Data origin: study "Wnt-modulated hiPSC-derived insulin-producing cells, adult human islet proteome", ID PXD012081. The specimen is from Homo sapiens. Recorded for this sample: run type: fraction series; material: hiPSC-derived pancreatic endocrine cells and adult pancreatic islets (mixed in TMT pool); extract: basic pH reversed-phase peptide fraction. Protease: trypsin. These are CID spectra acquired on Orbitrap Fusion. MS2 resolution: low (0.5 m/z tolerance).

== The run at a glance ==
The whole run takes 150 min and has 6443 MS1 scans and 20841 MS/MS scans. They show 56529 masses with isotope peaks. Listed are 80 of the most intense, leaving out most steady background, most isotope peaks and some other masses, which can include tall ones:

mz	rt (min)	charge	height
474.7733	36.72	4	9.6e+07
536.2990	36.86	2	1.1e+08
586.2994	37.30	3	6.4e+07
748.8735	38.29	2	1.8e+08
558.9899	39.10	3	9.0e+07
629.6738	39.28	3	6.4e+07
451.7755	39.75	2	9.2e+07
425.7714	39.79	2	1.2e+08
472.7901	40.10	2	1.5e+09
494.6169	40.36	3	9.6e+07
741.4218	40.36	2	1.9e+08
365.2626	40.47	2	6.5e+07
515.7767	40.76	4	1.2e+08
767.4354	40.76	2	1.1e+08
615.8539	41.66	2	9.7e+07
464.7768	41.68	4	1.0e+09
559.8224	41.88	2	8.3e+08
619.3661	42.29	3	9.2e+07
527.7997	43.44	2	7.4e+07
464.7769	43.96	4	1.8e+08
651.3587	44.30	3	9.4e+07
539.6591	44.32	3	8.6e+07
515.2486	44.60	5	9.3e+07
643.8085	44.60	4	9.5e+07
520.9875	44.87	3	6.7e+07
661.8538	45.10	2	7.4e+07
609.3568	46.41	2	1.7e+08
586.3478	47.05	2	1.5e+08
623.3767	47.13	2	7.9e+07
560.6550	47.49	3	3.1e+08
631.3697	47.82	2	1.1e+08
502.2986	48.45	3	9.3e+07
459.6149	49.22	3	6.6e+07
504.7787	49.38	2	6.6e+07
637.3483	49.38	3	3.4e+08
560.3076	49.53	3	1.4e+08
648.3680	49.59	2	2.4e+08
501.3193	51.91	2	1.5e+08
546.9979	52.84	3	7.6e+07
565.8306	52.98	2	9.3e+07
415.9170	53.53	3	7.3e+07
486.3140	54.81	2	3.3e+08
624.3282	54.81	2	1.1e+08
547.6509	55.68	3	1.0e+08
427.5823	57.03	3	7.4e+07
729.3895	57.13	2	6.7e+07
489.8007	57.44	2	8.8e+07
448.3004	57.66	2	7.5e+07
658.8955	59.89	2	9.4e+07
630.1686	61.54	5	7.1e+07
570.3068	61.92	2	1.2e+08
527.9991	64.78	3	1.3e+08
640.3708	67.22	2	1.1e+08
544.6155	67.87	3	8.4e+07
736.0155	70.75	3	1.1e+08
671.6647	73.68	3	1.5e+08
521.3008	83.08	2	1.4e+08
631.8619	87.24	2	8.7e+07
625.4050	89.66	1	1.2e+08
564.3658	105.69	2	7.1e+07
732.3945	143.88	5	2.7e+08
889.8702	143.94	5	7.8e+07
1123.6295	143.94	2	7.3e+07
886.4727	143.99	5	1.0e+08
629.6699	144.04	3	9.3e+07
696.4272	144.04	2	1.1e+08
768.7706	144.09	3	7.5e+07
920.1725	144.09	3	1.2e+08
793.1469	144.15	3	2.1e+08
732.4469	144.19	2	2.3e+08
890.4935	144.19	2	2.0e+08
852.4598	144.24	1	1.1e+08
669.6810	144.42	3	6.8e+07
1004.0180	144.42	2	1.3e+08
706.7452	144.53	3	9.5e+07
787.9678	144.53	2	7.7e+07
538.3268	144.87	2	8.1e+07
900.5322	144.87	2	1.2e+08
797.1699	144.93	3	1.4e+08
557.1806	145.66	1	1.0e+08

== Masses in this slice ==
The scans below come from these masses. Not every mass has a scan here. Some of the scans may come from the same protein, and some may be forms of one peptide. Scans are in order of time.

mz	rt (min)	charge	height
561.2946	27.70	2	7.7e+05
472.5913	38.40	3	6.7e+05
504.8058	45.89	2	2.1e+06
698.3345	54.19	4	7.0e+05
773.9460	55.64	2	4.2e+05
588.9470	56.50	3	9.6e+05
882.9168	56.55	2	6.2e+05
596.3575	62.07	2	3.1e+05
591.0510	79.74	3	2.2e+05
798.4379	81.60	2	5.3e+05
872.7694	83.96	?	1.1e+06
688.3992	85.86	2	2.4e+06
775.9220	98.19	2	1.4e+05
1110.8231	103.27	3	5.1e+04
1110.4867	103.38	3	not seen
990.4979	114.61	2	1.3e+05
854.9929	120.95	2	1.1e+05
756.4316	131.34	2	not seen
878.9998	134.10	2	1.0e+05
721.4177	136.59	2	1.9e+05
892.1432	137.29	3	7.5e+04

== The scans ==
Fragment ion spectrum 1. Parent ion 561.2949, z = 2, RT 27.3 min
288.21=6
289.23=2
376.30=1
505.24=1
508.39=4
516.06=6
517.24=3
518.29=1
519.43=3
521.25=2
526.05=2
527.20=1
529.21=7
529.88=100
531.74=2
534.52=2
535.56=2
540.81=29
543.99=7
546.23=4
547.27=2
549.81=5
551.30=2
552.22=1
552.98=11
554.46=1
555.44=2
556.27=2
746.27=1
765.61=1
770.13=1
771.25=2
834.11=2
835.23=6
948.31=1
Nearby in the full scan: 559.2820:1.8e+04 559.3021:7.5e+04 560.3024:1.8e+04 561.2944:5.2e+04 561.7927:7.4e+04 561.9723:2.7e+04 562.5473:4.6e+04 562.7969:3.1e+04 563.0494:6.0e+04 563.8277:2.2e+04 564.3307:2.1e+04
Call: none found

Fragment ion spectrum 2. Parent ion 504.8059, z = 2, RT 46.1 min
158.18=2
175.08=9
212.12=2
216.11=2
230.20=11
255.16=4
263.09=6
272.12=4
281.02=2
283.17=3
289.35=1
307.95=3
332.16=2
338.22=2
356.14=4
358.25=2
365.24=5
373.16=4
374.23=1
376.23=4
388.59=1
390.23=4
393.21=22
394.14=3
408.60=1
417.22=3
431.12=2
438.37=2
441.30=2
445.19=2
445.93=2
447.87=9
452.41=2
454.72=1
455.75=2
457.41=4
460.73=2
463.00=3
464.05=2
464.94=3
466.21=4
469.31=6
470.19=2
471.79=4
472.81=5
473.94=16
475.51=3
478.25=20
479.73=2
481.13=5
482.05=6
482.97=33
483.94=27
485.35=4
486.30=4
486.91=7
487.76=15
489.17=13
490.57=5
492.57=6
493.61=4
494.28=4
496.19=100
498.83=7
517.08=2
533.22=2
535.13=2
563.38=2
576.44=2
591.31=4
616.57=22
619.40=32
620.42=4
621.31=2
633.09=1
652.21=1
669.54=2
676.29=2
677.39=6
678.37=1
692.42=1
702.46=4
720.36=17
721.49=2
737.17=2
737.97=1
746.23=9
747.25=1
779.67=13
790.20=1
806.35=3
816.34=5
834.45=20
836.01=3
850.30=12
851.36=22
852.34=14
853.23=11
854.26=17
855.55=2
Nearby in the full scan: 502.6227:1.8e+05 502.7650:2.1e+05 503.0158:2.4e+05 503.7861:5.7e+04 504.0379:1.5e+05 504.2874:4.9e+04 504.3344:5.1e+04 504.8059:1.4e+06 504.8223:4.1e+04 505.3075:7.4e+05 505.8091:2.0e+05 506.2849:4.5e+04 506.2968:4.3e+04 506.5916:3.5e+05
Call: no reliable match

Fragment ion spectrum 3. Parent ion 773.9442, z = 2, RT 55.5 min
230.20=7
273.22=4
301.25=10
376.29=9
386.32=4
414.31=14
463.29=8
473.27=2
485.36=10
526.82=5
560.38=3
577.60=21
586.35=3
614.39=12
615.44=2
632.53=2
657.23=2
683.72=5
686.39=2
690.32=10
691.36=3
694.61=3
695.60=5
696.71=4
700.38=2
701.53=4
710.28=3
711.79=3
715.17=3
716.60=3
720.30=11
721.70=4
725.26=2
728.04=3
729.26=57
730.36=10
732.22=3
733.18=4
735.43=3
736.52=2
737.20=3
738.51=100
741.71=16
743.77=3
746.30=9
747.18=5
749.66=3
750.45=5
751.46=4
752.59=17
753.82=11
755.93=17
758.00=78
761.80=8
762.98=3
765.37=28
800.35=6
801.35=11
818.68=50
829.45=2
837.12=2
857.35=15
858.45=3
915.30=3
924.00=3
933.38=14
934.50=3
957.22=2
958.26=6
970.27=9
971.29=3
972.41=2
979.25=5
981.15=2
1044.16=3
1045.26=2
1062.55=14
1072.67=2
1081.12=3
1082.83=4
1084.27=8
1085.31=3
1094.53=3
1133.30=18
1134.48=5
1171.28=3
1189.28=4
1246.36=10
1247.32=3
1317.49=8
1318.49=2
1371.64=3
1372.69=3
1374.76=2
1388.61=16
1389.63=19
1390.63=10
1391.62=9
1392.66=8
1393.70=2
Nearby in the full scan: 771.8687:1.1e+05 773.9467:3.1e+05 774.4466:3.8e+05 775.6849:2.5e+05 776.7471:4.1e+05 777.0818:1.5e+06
Call: [+229.1629]-ALAEDQINSK[+229.1629]
P(correct): 99%
Source protein: D-ribitol-5-phosphate cytidylyltransferase (CRPPA, A4D126)
Identified fragments: 376.29 [y1]; 463.29 [y2]; 690.32 [y4]; 818.68 [y5]; 933.38 [y6]; 1062.55 [y7]; 301.25 [b1]; 414.31 [b2]; 485.36 [b3]; 614.39 [b4]; 729.26 [b5]; 857.35 [b6]; 560.38 [y3-NH3]; 801.35 [y5-NH3]; 273.22 [a1]; 386.32 [a2]; 586.35 [a4]; 829.45 [a6]; 615.44 [b4 iso1]; 691.36 [y4 iso1]; 730.36 [b5 iso1]; 858.45 [b6 iso1]; 934.50 [y6 iso1]

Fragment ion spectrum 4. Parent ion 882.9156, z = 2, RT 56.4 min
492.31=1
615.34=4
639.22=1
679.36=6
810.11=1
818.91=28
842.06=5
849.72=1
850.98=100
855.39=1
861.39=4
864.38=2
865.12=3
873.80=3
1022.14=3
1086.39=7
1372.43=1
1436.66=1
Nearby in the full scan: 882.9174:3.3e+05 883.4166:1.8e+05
Call: [+229.1629]-VYFGM[+15.9949]QDGSVNM[+15.9949]R
P(correct): 90%
Source protein: Ribose-5-phosphate isomerase (RPIA, P49247)
Identified fragments: 679.36 [y6]; 492.31 [b2]; 1086.39 [b7]; 873.80 [prec-H2O^2]

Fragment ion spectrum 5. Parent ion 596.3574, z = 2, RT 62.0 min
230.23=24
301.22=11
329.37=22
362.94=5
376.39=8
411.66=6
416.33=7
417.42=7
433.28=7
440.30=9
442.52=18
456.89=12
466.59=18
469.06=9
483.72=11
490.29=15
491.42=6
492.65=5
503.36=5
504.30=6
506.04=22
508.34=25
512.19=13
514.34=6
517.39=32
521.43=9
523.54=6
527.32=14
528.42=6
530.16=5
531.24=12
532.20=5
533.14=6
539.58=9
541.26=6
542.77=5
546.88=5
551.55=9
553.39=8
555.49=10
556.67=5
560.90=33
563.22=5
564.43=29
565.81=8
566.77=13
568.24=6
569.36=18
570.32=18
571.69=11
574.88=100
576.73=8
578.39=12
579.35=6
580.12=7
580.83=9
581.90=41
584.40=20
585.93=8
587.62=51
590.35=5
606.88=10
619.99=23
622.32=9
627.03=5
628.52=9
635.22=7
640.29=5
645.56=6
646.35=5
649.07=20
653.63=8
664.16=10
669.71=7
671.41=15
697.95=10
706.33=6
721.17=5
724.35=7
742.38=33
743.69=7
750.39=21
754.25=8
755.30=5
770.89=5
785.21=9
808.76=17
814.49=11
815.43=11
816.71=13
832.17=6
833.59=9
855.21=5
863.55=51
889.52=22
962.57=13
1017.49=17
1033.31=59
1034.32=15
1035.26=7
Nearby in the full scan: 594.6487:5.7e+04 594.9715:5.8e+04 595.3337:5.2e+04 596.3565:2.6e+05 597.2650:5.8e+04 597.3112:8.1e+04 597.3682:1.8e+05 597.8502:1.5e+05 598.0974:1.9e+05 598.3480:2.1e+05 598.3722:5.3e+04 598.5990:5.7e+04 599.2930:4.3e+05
Call: [+229.1629]-VIQTAFQR
P(correct): 99%
Source protein: Cholesteryl ester transfer protein (CETP, P11597)
Identified fragments: 521.43 [y4]; 622.32 [y5]; 750.39 [y6]; 863.55 [y7]; 329.37 [b1]; 570.32 [b3]; 671.41 [b4]; 742.38 [b5]; 889.52 [b6]; 1017.49 [b7]; 433.28 [y3-NH3]; 504.30 [y4-NH3]; 553.39 [b3-NH3]; 724.35 [b5-H2O]; 301.22 [a1]; 587.62 [prec-H2O^2]

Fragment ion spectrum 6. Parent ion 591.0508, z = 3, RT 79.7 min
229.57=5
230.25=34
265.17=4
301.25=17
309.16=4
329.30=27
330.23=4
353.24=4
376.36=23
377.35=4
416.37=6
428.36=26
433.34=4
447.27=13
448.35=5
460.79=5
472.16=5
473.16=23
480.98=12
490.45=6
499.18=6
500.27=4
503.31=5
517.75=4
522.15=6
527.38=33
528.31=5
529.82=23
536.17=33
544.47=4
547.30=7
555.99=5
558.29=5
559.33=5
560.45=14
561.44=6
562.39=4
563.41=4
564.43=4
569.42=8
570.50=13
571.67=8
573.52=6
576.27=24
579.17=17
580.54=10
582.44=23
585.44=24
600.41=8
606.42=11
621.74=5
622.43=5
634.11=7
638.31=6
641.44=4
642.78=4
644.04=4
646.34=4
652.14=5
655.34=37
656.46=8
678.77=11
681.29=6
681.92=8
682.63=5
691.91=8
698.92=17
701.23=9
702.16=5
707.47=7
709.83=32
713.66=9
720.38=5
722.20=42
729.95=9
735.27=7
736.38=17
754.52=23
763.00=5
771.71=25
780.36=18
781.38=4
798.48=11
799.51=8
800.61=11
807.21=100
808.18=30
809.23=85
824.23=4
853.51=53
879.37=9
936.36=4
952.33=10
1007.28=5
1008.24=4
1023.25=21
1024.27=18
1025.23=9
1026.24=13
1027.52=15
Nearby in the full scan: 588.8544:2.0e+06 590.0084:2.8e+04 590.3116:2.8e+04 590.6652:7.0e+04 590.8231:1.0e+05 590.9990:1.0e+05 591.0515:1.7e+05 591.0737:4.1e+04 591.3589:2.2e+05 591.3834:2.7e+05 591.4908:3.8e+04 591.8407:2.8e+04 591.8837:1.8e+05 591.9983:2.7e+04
Call: [+229.1629]-VSLALK[+229.1629]NPNK[+229.1629]
P(correct): 98%
Source protein: Vacuolar protein sorting-associated protein 26B (VPS26B, Q4G0F5)
Identified fragments: 376.36 [y1]; 490.45 [y2]; 529.82 [y5^2]; 678.77 [y8^2]; 722.20 [y9^2]; 329.30 [b1]; 416.37 [b2]; 600.41 [b4]; 536.17 [b6^2]; 698.92 [b9^2]; 569.42 [y3-H2O]; 570.50 [y3-NH3]; 582.44 [b4-H2O]; 301.25 [a1]; 585.44 [prec-H2O^3]; 377.35 [y1 iso1]

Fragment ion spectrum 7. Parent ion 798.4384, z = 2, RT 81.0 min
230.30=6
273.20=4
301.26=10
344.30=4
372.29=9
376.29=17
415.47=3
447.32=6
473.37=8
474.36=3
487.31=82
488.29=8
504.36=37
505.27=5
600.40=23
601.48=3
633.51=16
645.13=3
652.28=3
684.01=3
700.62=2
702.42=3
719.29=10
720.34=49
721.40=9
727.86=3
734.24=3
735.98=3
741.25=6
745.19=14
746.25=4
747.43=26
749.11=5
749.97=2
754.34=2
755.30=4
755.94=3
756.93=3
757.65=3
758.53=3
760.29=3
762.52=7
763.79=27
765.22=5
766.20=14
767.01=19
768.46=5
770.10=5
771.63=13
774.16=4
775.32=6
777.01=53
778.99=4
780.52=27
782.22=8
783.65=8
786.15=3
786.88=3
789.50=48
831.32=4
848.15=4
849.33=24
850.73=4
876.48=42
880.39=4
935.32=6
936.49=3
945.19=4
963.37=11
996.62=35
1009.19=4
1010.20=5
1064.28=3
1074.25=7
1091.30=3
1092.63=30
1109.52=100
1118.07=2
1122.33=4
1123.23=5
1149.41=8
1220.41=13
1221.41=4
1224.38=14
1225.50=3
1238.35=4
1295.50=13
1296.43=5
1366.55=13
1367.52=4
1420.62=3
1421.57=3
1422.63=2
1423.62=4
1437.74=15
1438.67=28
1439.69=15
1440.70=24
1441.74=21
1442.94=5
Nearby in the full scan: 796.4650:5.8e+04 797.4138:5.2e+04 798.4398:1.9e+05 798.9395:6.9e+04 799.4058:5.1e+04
Call: [+229.1629]-AADLFESEGAK[+229.1629]
P(correct): 99%
Source protein: Glutamyl-tRNA(Gln) amidotransferase subunit A, mitochondrial (QRSL1, Q9H0R6)
Identified fragments: 376.29 [y1]; 447.32 [y2]; 504.36 [y3]; 633.51 [y4]; 720.34 [y5]; 849.33 [y6]; 996.62 [y7]; 1109.52 [y8]; 1224.38 [y9]; 1295.50 [y10]; 301.26 [b1]; 372.29 [b2]; 487.31 [b3]; 600.40 [b4]; 747.43 [b5]; 876.48 [b6]; 963.37 [b7]; 1092.63 [b8]; 1220.41 [b10]; 702.42 [y5-H2O]; 273.20 [a1]; 344.30 [a2]; 789.50 [prec-H2O^2]; 488.29 [b3 iso1]; 505.27 [y3 iso1]; 601.48 [b4 iso1]; 721.40 [y5 iso1]; 1221.41 [b10 iso1]; 1225.50 [y9 iso1]; 1296.43 [y10 iso1]

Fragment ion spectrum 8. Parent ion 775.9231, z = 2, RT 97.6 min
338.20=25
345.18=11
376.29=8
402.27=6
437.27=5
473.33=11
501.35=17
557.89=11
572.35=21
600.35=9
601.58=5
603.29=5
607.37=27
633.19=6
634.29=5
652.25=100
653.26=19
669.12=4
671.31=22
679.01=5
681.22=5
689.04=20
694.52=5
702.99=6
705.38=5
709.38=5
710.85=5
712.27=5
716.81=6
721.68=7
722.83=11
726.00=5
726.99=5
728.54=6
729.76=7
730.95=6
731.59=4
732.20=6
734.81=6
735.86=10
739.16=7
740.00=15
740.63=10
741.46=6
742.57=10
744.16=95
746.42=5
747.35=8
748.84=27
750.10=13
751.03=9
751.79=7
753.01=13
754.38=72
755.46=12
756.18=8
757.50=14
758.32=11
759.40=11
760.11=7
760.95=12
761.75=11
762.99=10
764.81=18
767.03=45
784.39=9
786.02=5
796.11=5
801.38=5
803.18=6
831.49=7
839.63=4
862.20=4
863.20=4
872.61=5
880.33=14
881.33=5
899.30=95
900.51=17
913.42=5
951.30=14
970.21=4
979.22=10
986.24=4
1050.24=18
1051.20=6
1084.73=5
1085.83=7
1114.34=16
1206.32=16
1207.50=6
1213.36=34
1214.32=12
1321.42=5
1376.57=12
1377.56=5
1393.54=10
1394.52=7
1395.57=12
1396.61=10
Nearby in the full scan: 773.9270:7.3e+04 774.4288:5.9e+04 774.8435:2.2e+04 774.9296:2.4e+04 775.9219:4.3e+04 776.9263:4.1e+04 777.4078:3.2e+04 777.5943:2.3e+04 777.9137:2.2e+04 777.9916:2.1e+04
Call: [+229.1629]-DGVAVLDAGSYVR
P(correct): 98%
Source protein: WAP, Kazal, immunoglobulin, Kunitz and NTR domain-containing protein 1 (WFIKKN1, Q96NZ8)
Identified fragments: 437.27 [y3]; 652.25 [y6]; 880.33 [y8]; 979.22 [y9]; 1050.24 [y10]; 1206.32 [y12]; 345.18 [b1]; 501.35 [b3]; 572.35 [b4]; 671.31 [b5]; 784.39 [b6]; 899.30 [b7]; 1114.34 [b10]; 1376.57 [b12]; 750.10 [y7-NH3]; 862.20 [y8-H2O]; 863.20 [y8-NH3]; 473.33 [a3]; 1051.20 [y10 iso1]; 1207.50 [y12 iso1]; 1377.56 [b12 iso1]

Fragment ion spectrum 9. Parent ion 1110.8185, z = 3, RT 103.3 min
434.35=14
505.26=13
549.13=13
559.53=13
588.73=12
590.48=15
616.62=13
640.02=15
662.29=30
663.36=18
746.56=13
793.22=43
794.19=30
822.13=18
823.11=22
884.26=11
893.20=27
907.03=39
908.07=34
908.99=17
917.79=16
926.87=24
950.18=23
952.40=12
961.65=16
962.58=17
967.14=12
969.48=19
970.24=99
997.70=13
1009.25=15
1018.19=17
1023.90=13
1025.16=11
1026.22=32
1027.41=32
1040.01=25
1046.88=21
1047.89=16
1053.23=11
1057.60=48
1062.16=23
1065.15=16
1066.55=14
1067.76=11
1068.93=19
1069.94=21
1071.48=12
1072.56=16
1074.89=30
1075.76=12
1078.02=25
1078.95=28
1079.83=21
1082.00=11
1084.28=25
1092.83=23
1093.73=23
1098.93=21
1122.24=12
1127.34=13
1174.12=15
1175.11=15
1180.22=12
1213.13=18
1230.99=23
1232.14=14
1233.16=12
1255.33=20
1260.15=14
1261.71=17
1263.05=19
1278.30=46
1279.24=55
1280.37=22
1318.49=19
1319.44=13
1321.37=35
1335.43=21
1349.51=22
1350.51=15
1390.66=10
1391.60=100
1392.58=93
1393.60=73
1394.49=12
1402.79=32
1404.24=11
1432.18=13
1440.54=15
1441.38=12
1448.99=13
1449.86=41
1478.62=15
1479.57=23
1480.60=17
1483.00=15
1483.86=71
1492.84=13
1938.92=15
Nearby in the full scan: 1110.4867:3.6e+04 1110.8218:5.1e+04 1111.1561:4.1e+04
Call: [+229.1629]-TSMIC[+57.0215]AGGDGVISSC[+57.0215]N[+0.9840]GDSGGPLNC[+57.0215]QASDGR
P(correct): 85%
Next best: [+229.1629]-TSMIC[+57.0215]AGGDGVISSC[+57.0215]NGDSGGPLN[+0.9840]C[+57.0215]QASDGR [5%]
Source protein: Chymotrypsin-like elastase family member 2A (CELA2A, P08217)
Identified fragments (top candidate): 505.26 [y5]; 793.22 [y7]; 907.03 [y8]; 1318.49 [y13]; 926.87 [y18^2]; 970.24 [y19^2]; 1027.41 [y20^2]; 1255.33 [y26^2]; 1335.43 [y27^2]; 549.13 [b3]; 662.29 [b4]; 822.13 [b5]; 893.20 [b6]; 950.18 [b7]; 1122.24 [b9]; 1278.30 [b11]; 1478.62 [b13]; 1078.95 [b20^2]; 1349.51 [b25^2]; 1448.99 [b27^2]; 1492.84 [b28^2]; 1069.94 [b20-H2O^2]; 1483.86 [b28-H2O^2]; 1391.60 [y28^2 or b12]; 1319.44 [y13 iso1]

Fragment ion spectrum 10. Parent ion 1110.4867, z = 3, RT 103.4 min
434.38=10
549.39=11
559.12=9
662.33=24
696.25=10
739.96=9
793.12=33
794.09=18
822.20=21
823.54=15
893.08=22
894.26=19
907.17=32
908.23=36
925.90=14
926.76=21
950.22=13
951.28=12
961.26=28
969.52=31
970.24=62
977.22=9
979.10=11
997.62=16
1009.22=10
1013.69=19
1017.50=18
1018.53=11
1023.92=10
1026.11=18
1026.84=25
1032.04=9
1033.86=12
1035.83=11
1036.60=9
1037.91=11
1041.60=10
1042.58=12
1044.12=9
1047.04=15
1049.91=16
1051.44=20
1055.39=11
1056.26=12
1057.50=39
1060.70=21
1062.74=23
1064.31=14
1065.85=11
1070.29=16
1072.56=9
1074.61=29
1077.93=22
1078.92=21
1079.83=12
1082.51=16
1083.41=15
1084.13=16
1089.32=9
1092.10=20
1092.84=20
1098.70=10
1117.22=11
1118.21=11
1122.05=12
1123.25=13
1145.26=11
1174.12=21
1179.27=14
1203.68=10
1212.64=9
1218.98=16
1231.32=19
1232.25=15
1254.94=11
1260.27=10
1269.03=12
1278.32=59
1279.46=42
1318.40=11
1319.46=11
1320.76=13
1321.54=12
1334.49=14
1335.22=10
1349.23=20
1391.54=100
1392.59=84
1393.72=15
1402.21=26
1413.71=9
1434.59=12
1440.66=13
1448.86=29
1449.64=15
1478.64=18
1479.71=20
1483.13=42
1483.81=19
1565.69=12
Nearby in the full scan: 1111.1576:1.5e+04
Compared with scan 9, the neutral mass is about 1.00 Da lighter. The peaks in common include scan 9's b7, b11, b13, b25^2, y7, y8, y13 and y19^2.
Call: [+229.1629]-TSMIC[+57.0215]AGGDGVISSC[+57.0215]NGDSGGPLNC[+57.0215]QASDGR
P(correct): 99%
Source protein: Chymotrypsin-like elastase family member 2A (CELA2A, P08217)
Identified fragments: 793.12 [y7]; 907.17 [y8]; 1117.22 [y10]; 1231.32 [y12]; 1318.40 [y13]; 970.24 [y19^2]; 1218.98 [y25^2]; 1334.49 [y27^2]; 662.33 [b4]; 822.20 [b5]; 950.22 [b7]; 1179.27 [b10]; 1278.32 [b11]; 1391.54 [b12]; 1478.64 [b13]; 1565.69 [b14]; 1049.91 [b19^2]; 1269.03 [b24^2]; 1349.23 [b25^2]; 1483.13 [b28-H2O^2]; 794.09 [y7 iso1]; 1232.25 [y12 iso1]; 1279.46 [b11 iso1]; 1319.46 [y13 iso1]; 1392.59 [b12 iso1]; 1479.71 [b13 iso1]

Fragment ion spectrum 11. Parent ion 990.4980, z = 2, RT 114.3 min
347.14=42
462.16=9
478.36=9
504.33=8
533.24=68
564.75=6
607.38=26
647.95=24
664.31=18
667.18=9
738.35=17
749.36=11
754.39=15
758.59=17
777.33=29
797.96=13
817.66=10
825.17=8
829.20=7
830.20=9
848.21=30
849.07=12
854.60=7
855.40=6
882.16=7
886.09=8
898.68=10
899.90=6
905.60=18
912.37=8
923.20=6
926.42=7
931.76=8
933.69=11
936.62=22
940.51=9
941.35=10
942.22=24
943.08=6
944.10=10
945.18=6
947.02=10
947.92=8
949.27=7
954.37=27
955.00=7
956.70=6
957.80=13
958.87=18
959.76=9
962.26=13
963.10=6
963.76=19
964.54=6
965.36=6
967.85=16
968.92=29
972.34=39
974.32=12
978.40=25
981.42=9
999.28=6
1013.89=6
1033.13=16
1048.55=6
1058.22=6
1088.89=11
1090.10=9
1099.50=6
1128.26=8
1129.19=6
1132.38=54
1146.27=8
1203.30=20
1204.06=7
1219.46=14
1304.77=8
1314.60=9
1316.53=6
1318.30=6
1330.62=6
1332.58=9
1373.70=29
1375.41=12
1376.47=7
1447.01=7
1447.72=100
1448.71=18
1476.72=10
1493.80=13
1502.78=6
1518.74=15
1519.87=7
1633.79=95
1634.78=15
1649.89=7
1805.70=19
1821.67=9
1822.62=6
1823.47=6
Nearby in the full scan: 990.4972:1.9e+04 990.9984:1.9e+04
Call: [+229.1629]-TFEGIAGQVSIDAN[+0.9840]GDR
P(correct): 99%
Source protein: Atrial natriuretic peptide receptor 3 (NPR3, P17342)
Identified fragments: 347.14 [y3]; 462.16 [y4]; 533.24 [y5]; 647.95 [y6]; 1132.38 [y11]; 1203.30 [y12]; 1316.53 [y13]; 1373.70 [y14]; 1502.78 [y15]; 1649.89 [y16]; 478.36 [b2]; 607.38 [b3]; 664.31 [b4]; 777.33 [b5]; 905.60 [b7]; 1219.46 [b10]; 1332.58 [b11]; 1447.72 [b12]; 1518.74 [b13]; 1633.79 [b14]; 1805.70 [b16]; 1314.60 [b11-H2O]; 749.36 [a5]; 830.20 [y8-H2O or b6-H2O]; 848.21 [y8 or b6]; 981.42 [prec-H2O^2]; 1448.71 [b12 iso1]; 1519.87 [b13 iso1]; 1634.78 [b14 iso1]

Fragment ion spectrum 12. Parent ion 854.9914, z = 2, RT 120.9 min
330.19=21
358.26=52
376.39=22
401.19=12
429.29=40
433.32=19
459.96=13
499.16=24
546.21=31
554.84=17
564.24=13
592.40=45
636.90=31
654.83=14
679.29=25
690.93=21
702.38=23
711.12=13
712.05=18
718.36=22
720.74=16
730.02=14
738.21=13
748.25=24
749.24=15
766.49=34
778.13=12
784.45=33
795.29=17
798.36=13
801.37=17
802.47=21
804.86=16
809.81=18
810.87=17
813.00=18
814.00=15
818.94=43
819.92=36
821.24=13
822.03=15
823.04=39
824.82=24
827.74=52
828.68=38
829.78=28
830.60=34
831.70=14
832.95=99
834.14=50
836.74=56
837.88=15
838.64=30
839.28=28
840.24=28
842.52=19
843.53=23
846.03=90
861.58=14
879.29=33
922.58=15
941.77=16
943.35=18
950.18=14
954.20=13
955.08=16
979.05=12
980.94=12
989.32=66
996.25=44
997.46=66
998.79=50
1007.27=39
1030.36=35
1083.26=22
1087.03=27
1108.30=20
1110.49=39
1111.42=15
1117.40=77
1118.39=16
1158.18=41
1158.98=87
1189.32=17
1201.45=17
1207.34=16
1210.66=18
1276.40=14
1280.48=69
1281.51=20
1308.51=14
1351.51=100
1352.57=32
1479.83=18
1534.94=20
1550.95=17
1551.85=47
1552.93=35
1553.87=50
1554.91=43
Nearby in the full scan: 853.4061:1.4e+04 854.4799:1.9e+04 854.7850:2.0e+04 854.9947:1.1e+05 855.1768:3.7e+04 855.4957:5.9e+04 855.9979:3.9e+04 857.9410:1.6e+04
Call: [+229.1629]-QAYSSLQTVTLLR
P(correct): 99%
Source protein: Atrial natriuretic peptide receptor 3 (NPR3, P17342)
Identified fragments: 702.38 [y6]; 943.35 [y8]; 1030.36 [y9]; 1117.40 [y10]; 1280.48 [y11]; 1351.51 [y12]; 358.26 [b1]; 429.29 [b2]; 679.29 [b4]; 879.29 [b6]; 1007.27 [b7]; 1108.30 [b8]; 1207.34 [b9]; 1308.51 [b10]; 748.25 [b5-H2O]; 989.32 [b7-H2O]; 330.19 [a1]; 564.24 [a3]; 738.21 [a5]; 401.19 [y3 or a2]; 846.03 [prec-H2O^2]; 1118.39 [y10 iso1]; 1281.51 [y11 iso1]; 1352.57 [y12 iso1]

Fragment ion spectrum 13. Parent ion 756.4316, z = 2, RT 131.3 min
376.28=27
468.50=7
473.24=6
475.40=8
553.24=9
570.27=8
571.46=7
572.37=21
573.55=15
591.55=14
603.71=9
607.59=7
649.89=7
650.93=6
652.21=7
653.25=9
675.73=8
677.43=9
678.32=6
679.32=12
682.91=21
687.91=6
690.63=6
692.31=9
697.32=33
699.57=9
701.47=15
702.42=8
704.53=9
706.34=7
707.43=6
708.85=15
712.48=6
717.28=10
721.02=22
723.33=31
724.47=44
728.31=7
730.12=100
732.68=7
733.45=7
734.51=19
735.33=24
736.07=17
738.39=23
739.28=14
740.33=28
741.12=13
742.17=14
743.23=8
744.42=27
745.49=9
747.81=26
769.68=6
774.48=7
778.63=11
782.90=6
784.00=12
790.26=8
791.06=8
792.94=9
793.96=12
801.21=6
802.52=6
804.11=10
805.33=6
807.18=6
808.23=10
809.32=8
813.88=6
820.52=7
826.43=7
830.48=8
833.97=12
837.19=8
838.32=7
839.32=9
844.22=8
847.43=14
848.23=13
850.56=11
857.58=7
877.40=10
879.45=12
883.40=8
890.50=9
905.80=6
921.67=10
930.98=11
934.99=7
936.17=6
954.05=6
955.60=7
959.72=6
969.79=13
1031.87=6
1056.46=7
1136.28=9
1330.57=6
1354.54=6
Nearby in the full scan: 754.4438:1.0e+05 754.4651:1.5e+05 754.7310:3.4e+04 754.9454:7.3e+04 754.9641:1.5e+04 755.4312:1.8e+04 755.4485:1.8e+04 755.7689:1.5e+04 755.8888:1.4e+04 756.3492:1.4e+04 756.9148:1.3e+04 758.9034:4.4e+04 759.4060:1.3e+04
Call: [+229.1629]-TFLIEGMDK[+229.1629]
P(correct): 90%
Source protein: UDP-glucose:glycoprotein glucosyltransferase 2 (UGGT2, Q9NYU1)
Identified fragments: 376.28 [y1]; 679.32 [y4]; 808.23 [y5]; 921.67 [y6]; 704.53 [b4]; 890.50 [b6]; 473.24 [y2-H2O]; 591.55 [b3 or y8^2]

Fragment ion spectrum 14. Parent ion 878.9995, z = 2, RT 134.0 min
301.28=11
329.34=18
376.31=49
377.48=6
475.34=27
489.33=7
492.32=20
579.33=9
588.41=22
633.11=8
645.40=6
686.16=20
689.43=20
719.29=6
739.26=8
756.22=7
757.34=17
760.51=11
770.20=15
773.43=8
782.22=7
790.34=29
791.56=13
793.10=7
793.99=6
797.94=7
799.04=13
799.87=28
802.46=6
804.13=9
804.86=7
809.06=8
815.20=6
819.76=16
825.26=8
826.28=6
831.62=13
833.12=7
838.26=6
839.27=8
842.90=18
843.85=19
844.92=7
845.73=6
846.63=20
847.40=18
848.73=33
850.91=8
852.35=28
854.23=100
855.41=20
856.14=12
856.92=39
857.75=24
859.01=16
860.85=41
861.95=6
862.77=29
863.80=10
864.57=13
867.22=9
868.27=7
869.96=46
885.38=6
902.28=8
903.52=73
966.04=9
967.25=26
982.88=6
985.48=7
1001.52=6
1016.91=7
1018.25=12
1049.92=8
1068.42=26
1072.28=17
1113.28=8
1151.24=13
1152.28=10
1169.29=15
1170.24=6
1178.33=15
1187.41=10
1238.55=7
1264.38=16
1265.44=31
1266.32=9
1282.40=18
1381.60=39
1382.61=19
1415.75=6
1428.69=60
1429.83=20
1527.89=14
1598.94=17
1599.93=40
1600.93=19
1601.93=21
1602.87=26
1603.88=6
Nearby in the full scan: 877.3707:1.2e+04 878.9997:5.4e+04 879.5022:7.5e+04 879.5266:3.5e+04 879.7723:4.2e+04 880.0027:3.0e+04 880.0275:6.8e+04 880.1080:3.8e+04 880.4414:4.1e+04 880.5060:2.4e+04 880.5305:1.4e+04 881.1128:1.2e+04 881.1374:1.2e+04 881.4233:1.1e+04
Call: [+229.1629]-VYSC[+57.0215]DLTTLVK[+229.1629]
P(correct): 99%
Source protein: N-chimaerin (CHN1, P15882)
Identified fragments: 376.31 [y1]; 475.34 [y2]; 588.41 [y3]; 689.43 [y4]; 790.34 [y5]; 903.52 [y6]; 1178.33 [y8]; 1265.44 [y9]; 1428.69 [y10]; 329.34 [b1]; 492.32 [b2]; 579.33 [b3]; 739.26 [b4]; 854.23 [b5]; 967.25 [b6]; 1068.42 [b7]; 1169.29 [b8]; 1282.40 [b9]; 1381.60 [b10]; 773.43 [y5-NH3]; 885.38 [y6-H2O]; 1001.52 [y7-NH3]; 301.28 [a1]; 869.96 [prec-H2O^2]; 377.48 [y1 iso1]; 855.41 [b5 iso1]; 1170.24 [b8 iso1]; 1266.32 [y9 iso1]; 1382.61 [b10 iso1]; 1429.83 [y10 iso1]

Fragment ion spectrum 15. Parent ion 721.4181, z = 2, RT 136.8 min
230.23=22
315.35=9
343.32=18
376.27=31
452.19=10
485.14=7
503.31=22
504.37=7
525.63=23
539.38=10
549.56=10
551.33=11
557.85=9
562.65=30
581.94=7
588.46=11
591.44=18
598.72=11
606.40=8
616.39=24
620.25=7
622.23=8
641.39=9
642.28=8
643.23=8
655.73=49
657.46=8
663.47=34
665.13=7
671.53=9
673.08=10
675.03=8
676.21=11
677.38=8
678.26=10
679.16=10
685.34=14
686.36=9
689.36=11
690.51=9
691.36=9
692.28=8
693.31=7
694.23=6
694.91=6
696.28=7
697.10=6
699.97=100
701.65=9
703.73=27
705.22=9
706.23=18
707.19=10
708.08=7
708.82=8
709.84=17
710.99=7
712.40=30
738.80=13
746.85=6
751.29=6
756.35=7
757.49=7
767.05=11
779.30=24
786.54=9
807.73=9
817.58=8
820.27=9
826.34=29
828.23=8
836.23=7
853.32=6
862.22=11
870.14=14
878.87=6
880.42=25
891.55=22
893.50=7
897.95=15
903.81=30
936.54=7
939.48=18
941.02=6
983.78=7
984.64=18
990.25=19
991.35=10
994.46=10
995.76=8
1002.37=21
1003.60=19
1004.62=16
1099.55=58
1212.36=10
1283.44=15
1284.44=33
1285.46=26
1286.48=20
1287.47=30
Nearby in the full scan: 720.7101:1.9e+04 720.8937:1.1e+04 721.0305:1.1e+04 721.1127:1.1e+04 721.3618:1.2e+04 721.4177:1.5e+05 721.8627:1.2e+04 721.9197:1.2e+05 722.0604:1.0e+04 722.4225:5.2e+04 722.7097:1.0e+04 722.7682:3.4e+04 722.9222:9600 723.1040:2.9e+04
Call: [+229.1629]-IC[+57.0215]LYTWK[+229.1629]
P(correct): 99%
Source protein: Elongator complex protein 2 (ELP2, Q6IA86)
Identified fragments: 376.27 [y1]; 663.47 [y3]; 826.34 [y4]; 939.48 [y5]; 1099.55 [y6]; 343.32 [b1]; 503.31 [b2]; 616.39 [b3]; 779.30 [b4]; 880.42 [b5]; 485.14 [b2-H2O]; 315.35 [a1]; 588.46 [a3]; 712.40 [prec-H2O^2]; 504.37 [b2 iso1]

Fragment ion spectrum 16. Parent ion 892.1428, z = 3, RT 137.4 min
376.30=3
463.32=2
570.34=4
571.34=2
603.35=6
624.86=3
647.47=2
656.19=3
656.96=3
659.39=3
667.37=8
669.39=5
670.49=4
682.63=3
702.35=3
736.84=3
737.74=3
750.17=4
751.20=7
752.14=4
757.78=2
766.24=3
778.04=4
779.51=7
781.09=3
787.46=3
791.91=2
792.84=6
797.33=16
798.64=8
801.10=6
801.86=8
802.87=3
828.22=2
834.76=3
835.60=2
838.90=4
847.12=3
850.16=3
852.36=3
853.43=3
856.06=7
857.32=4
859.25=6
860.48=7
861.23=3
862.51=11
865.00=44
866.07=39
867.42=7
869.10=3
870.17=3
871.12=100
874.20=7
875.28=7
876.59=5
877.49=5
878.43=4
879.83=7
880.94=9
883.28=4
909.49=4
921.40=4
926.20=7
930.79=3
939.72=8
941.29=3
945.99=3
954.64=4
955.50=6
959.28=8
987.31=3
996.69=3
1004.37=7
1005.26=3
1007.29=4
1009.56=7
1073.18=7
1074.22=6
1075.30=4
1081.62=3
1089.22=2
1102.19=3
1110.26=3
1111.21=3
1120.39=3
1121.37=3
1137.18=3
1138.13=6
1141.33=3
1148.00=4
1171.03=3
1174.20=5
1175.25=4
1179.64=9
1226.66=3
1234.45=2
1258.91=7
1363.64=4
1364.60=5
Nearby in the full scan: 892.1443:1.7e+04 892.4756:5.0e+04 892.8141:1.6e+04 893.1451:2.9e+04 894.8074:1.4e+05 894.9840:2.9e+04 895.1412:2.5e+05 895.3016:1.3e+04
Call: [+229.1629]-SPVGVQPILNEHTFC[+57.0215]VGM[+15.9949]SK[+229.1629]
P(correct): 99%
Source protein: Haptoglobin-related protein (HPR, P00739)
Identified fragments: 766.24 [y5]; 926.20 [y6]; 1179.64 [y19^2]; 797.33 [b6]; 1363.64 [b11]; 801.86 [b13^2]

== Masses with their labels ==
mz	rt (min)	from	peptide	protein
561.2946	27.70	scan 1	unknown	-
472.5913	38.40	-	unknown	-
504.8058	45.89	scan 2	unknown	-
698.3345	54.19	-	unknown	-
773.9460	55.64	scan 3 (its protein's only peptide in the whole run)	[+229.1629]-ALAEDQINSK[+229.1629]	CRPPA (rests on one peptide)
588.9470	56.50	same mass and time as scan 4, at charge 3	[+229.1629]-VYFGM[+15.9949]QDGSVNM[+15.9949]R	RPIA
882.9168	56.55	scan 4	[+229.1629]-VYFGM[+15.9949]QDGSVNM[+15.9949]R	RPIA
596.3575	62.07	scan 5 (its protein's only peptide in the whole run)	[+229.1629]-VIQTAFQR	CETP (rests on one peptide)
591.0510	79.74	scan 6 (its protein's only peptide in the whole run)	[+229.1629]-VSLALK[+229.1629]NPNK[+229.1629]	VPS26B (rests on one peptide)
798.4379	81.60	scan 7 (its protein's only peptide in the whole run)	[+229.1629]-AADLFESEGAK[+229.1629]	QRSL1 (rests on one peptide)
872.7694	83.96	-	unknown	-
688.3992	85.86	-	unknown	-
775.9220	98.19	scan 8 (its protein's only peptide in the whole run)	[+229.1629]-DGVAVLDAGSYVR	WFIKKN1 (rests on one peptide)
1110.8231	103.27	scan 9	[+229.1629]-TSMIC[+57.0215]AGGDGVISSC[+57.0215]N[+0.9840]GDSGGPLNC[+57.0215]QASDGR (site uncertain)	CELA2A
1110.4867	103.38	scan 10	[+229.1629]-TSMIC[+57.0215]AGGDGVISSC[+57.0215]NGDSGGPLNC[+57.0215]QASDGR	CELA2A
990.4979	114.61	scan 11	[+229.1629]-TFEGIAGQVSIDAN[+0.9840]GDR	NPR3
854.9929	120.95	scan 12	[+229.1629]-QAYSSLQTVTLLR	NPR3
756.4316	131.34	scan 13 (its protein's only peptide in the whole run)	[+229.1629]-TFLIEGMDK[+229.1629]	UGGT2 (rests on one peptide)
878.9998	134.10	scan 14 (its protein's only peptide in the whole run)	[+229.1629]-VYSC[+57.0215]DLTTLVK[+229.1629]	CHN1 (rests on one peptide)
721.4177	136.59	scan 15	[+229.1629]-IC[+57.0215]LYTWK[+229.1629]	ELP2
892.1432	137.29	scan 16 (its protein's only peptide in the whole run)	[+229.1629]-SPVGVQPILNEHTFC[+57.0215]VGM[+15.9949]SK[+229.1629]	HPR (rests on one peptide)

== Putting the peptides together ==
- Scans 11 and 12: 2 peptides of Atrial natriuretic peptide receptor 3 (NPR3, P17342). These scans cover residues 314-326 and 396-412 of its 541 residues.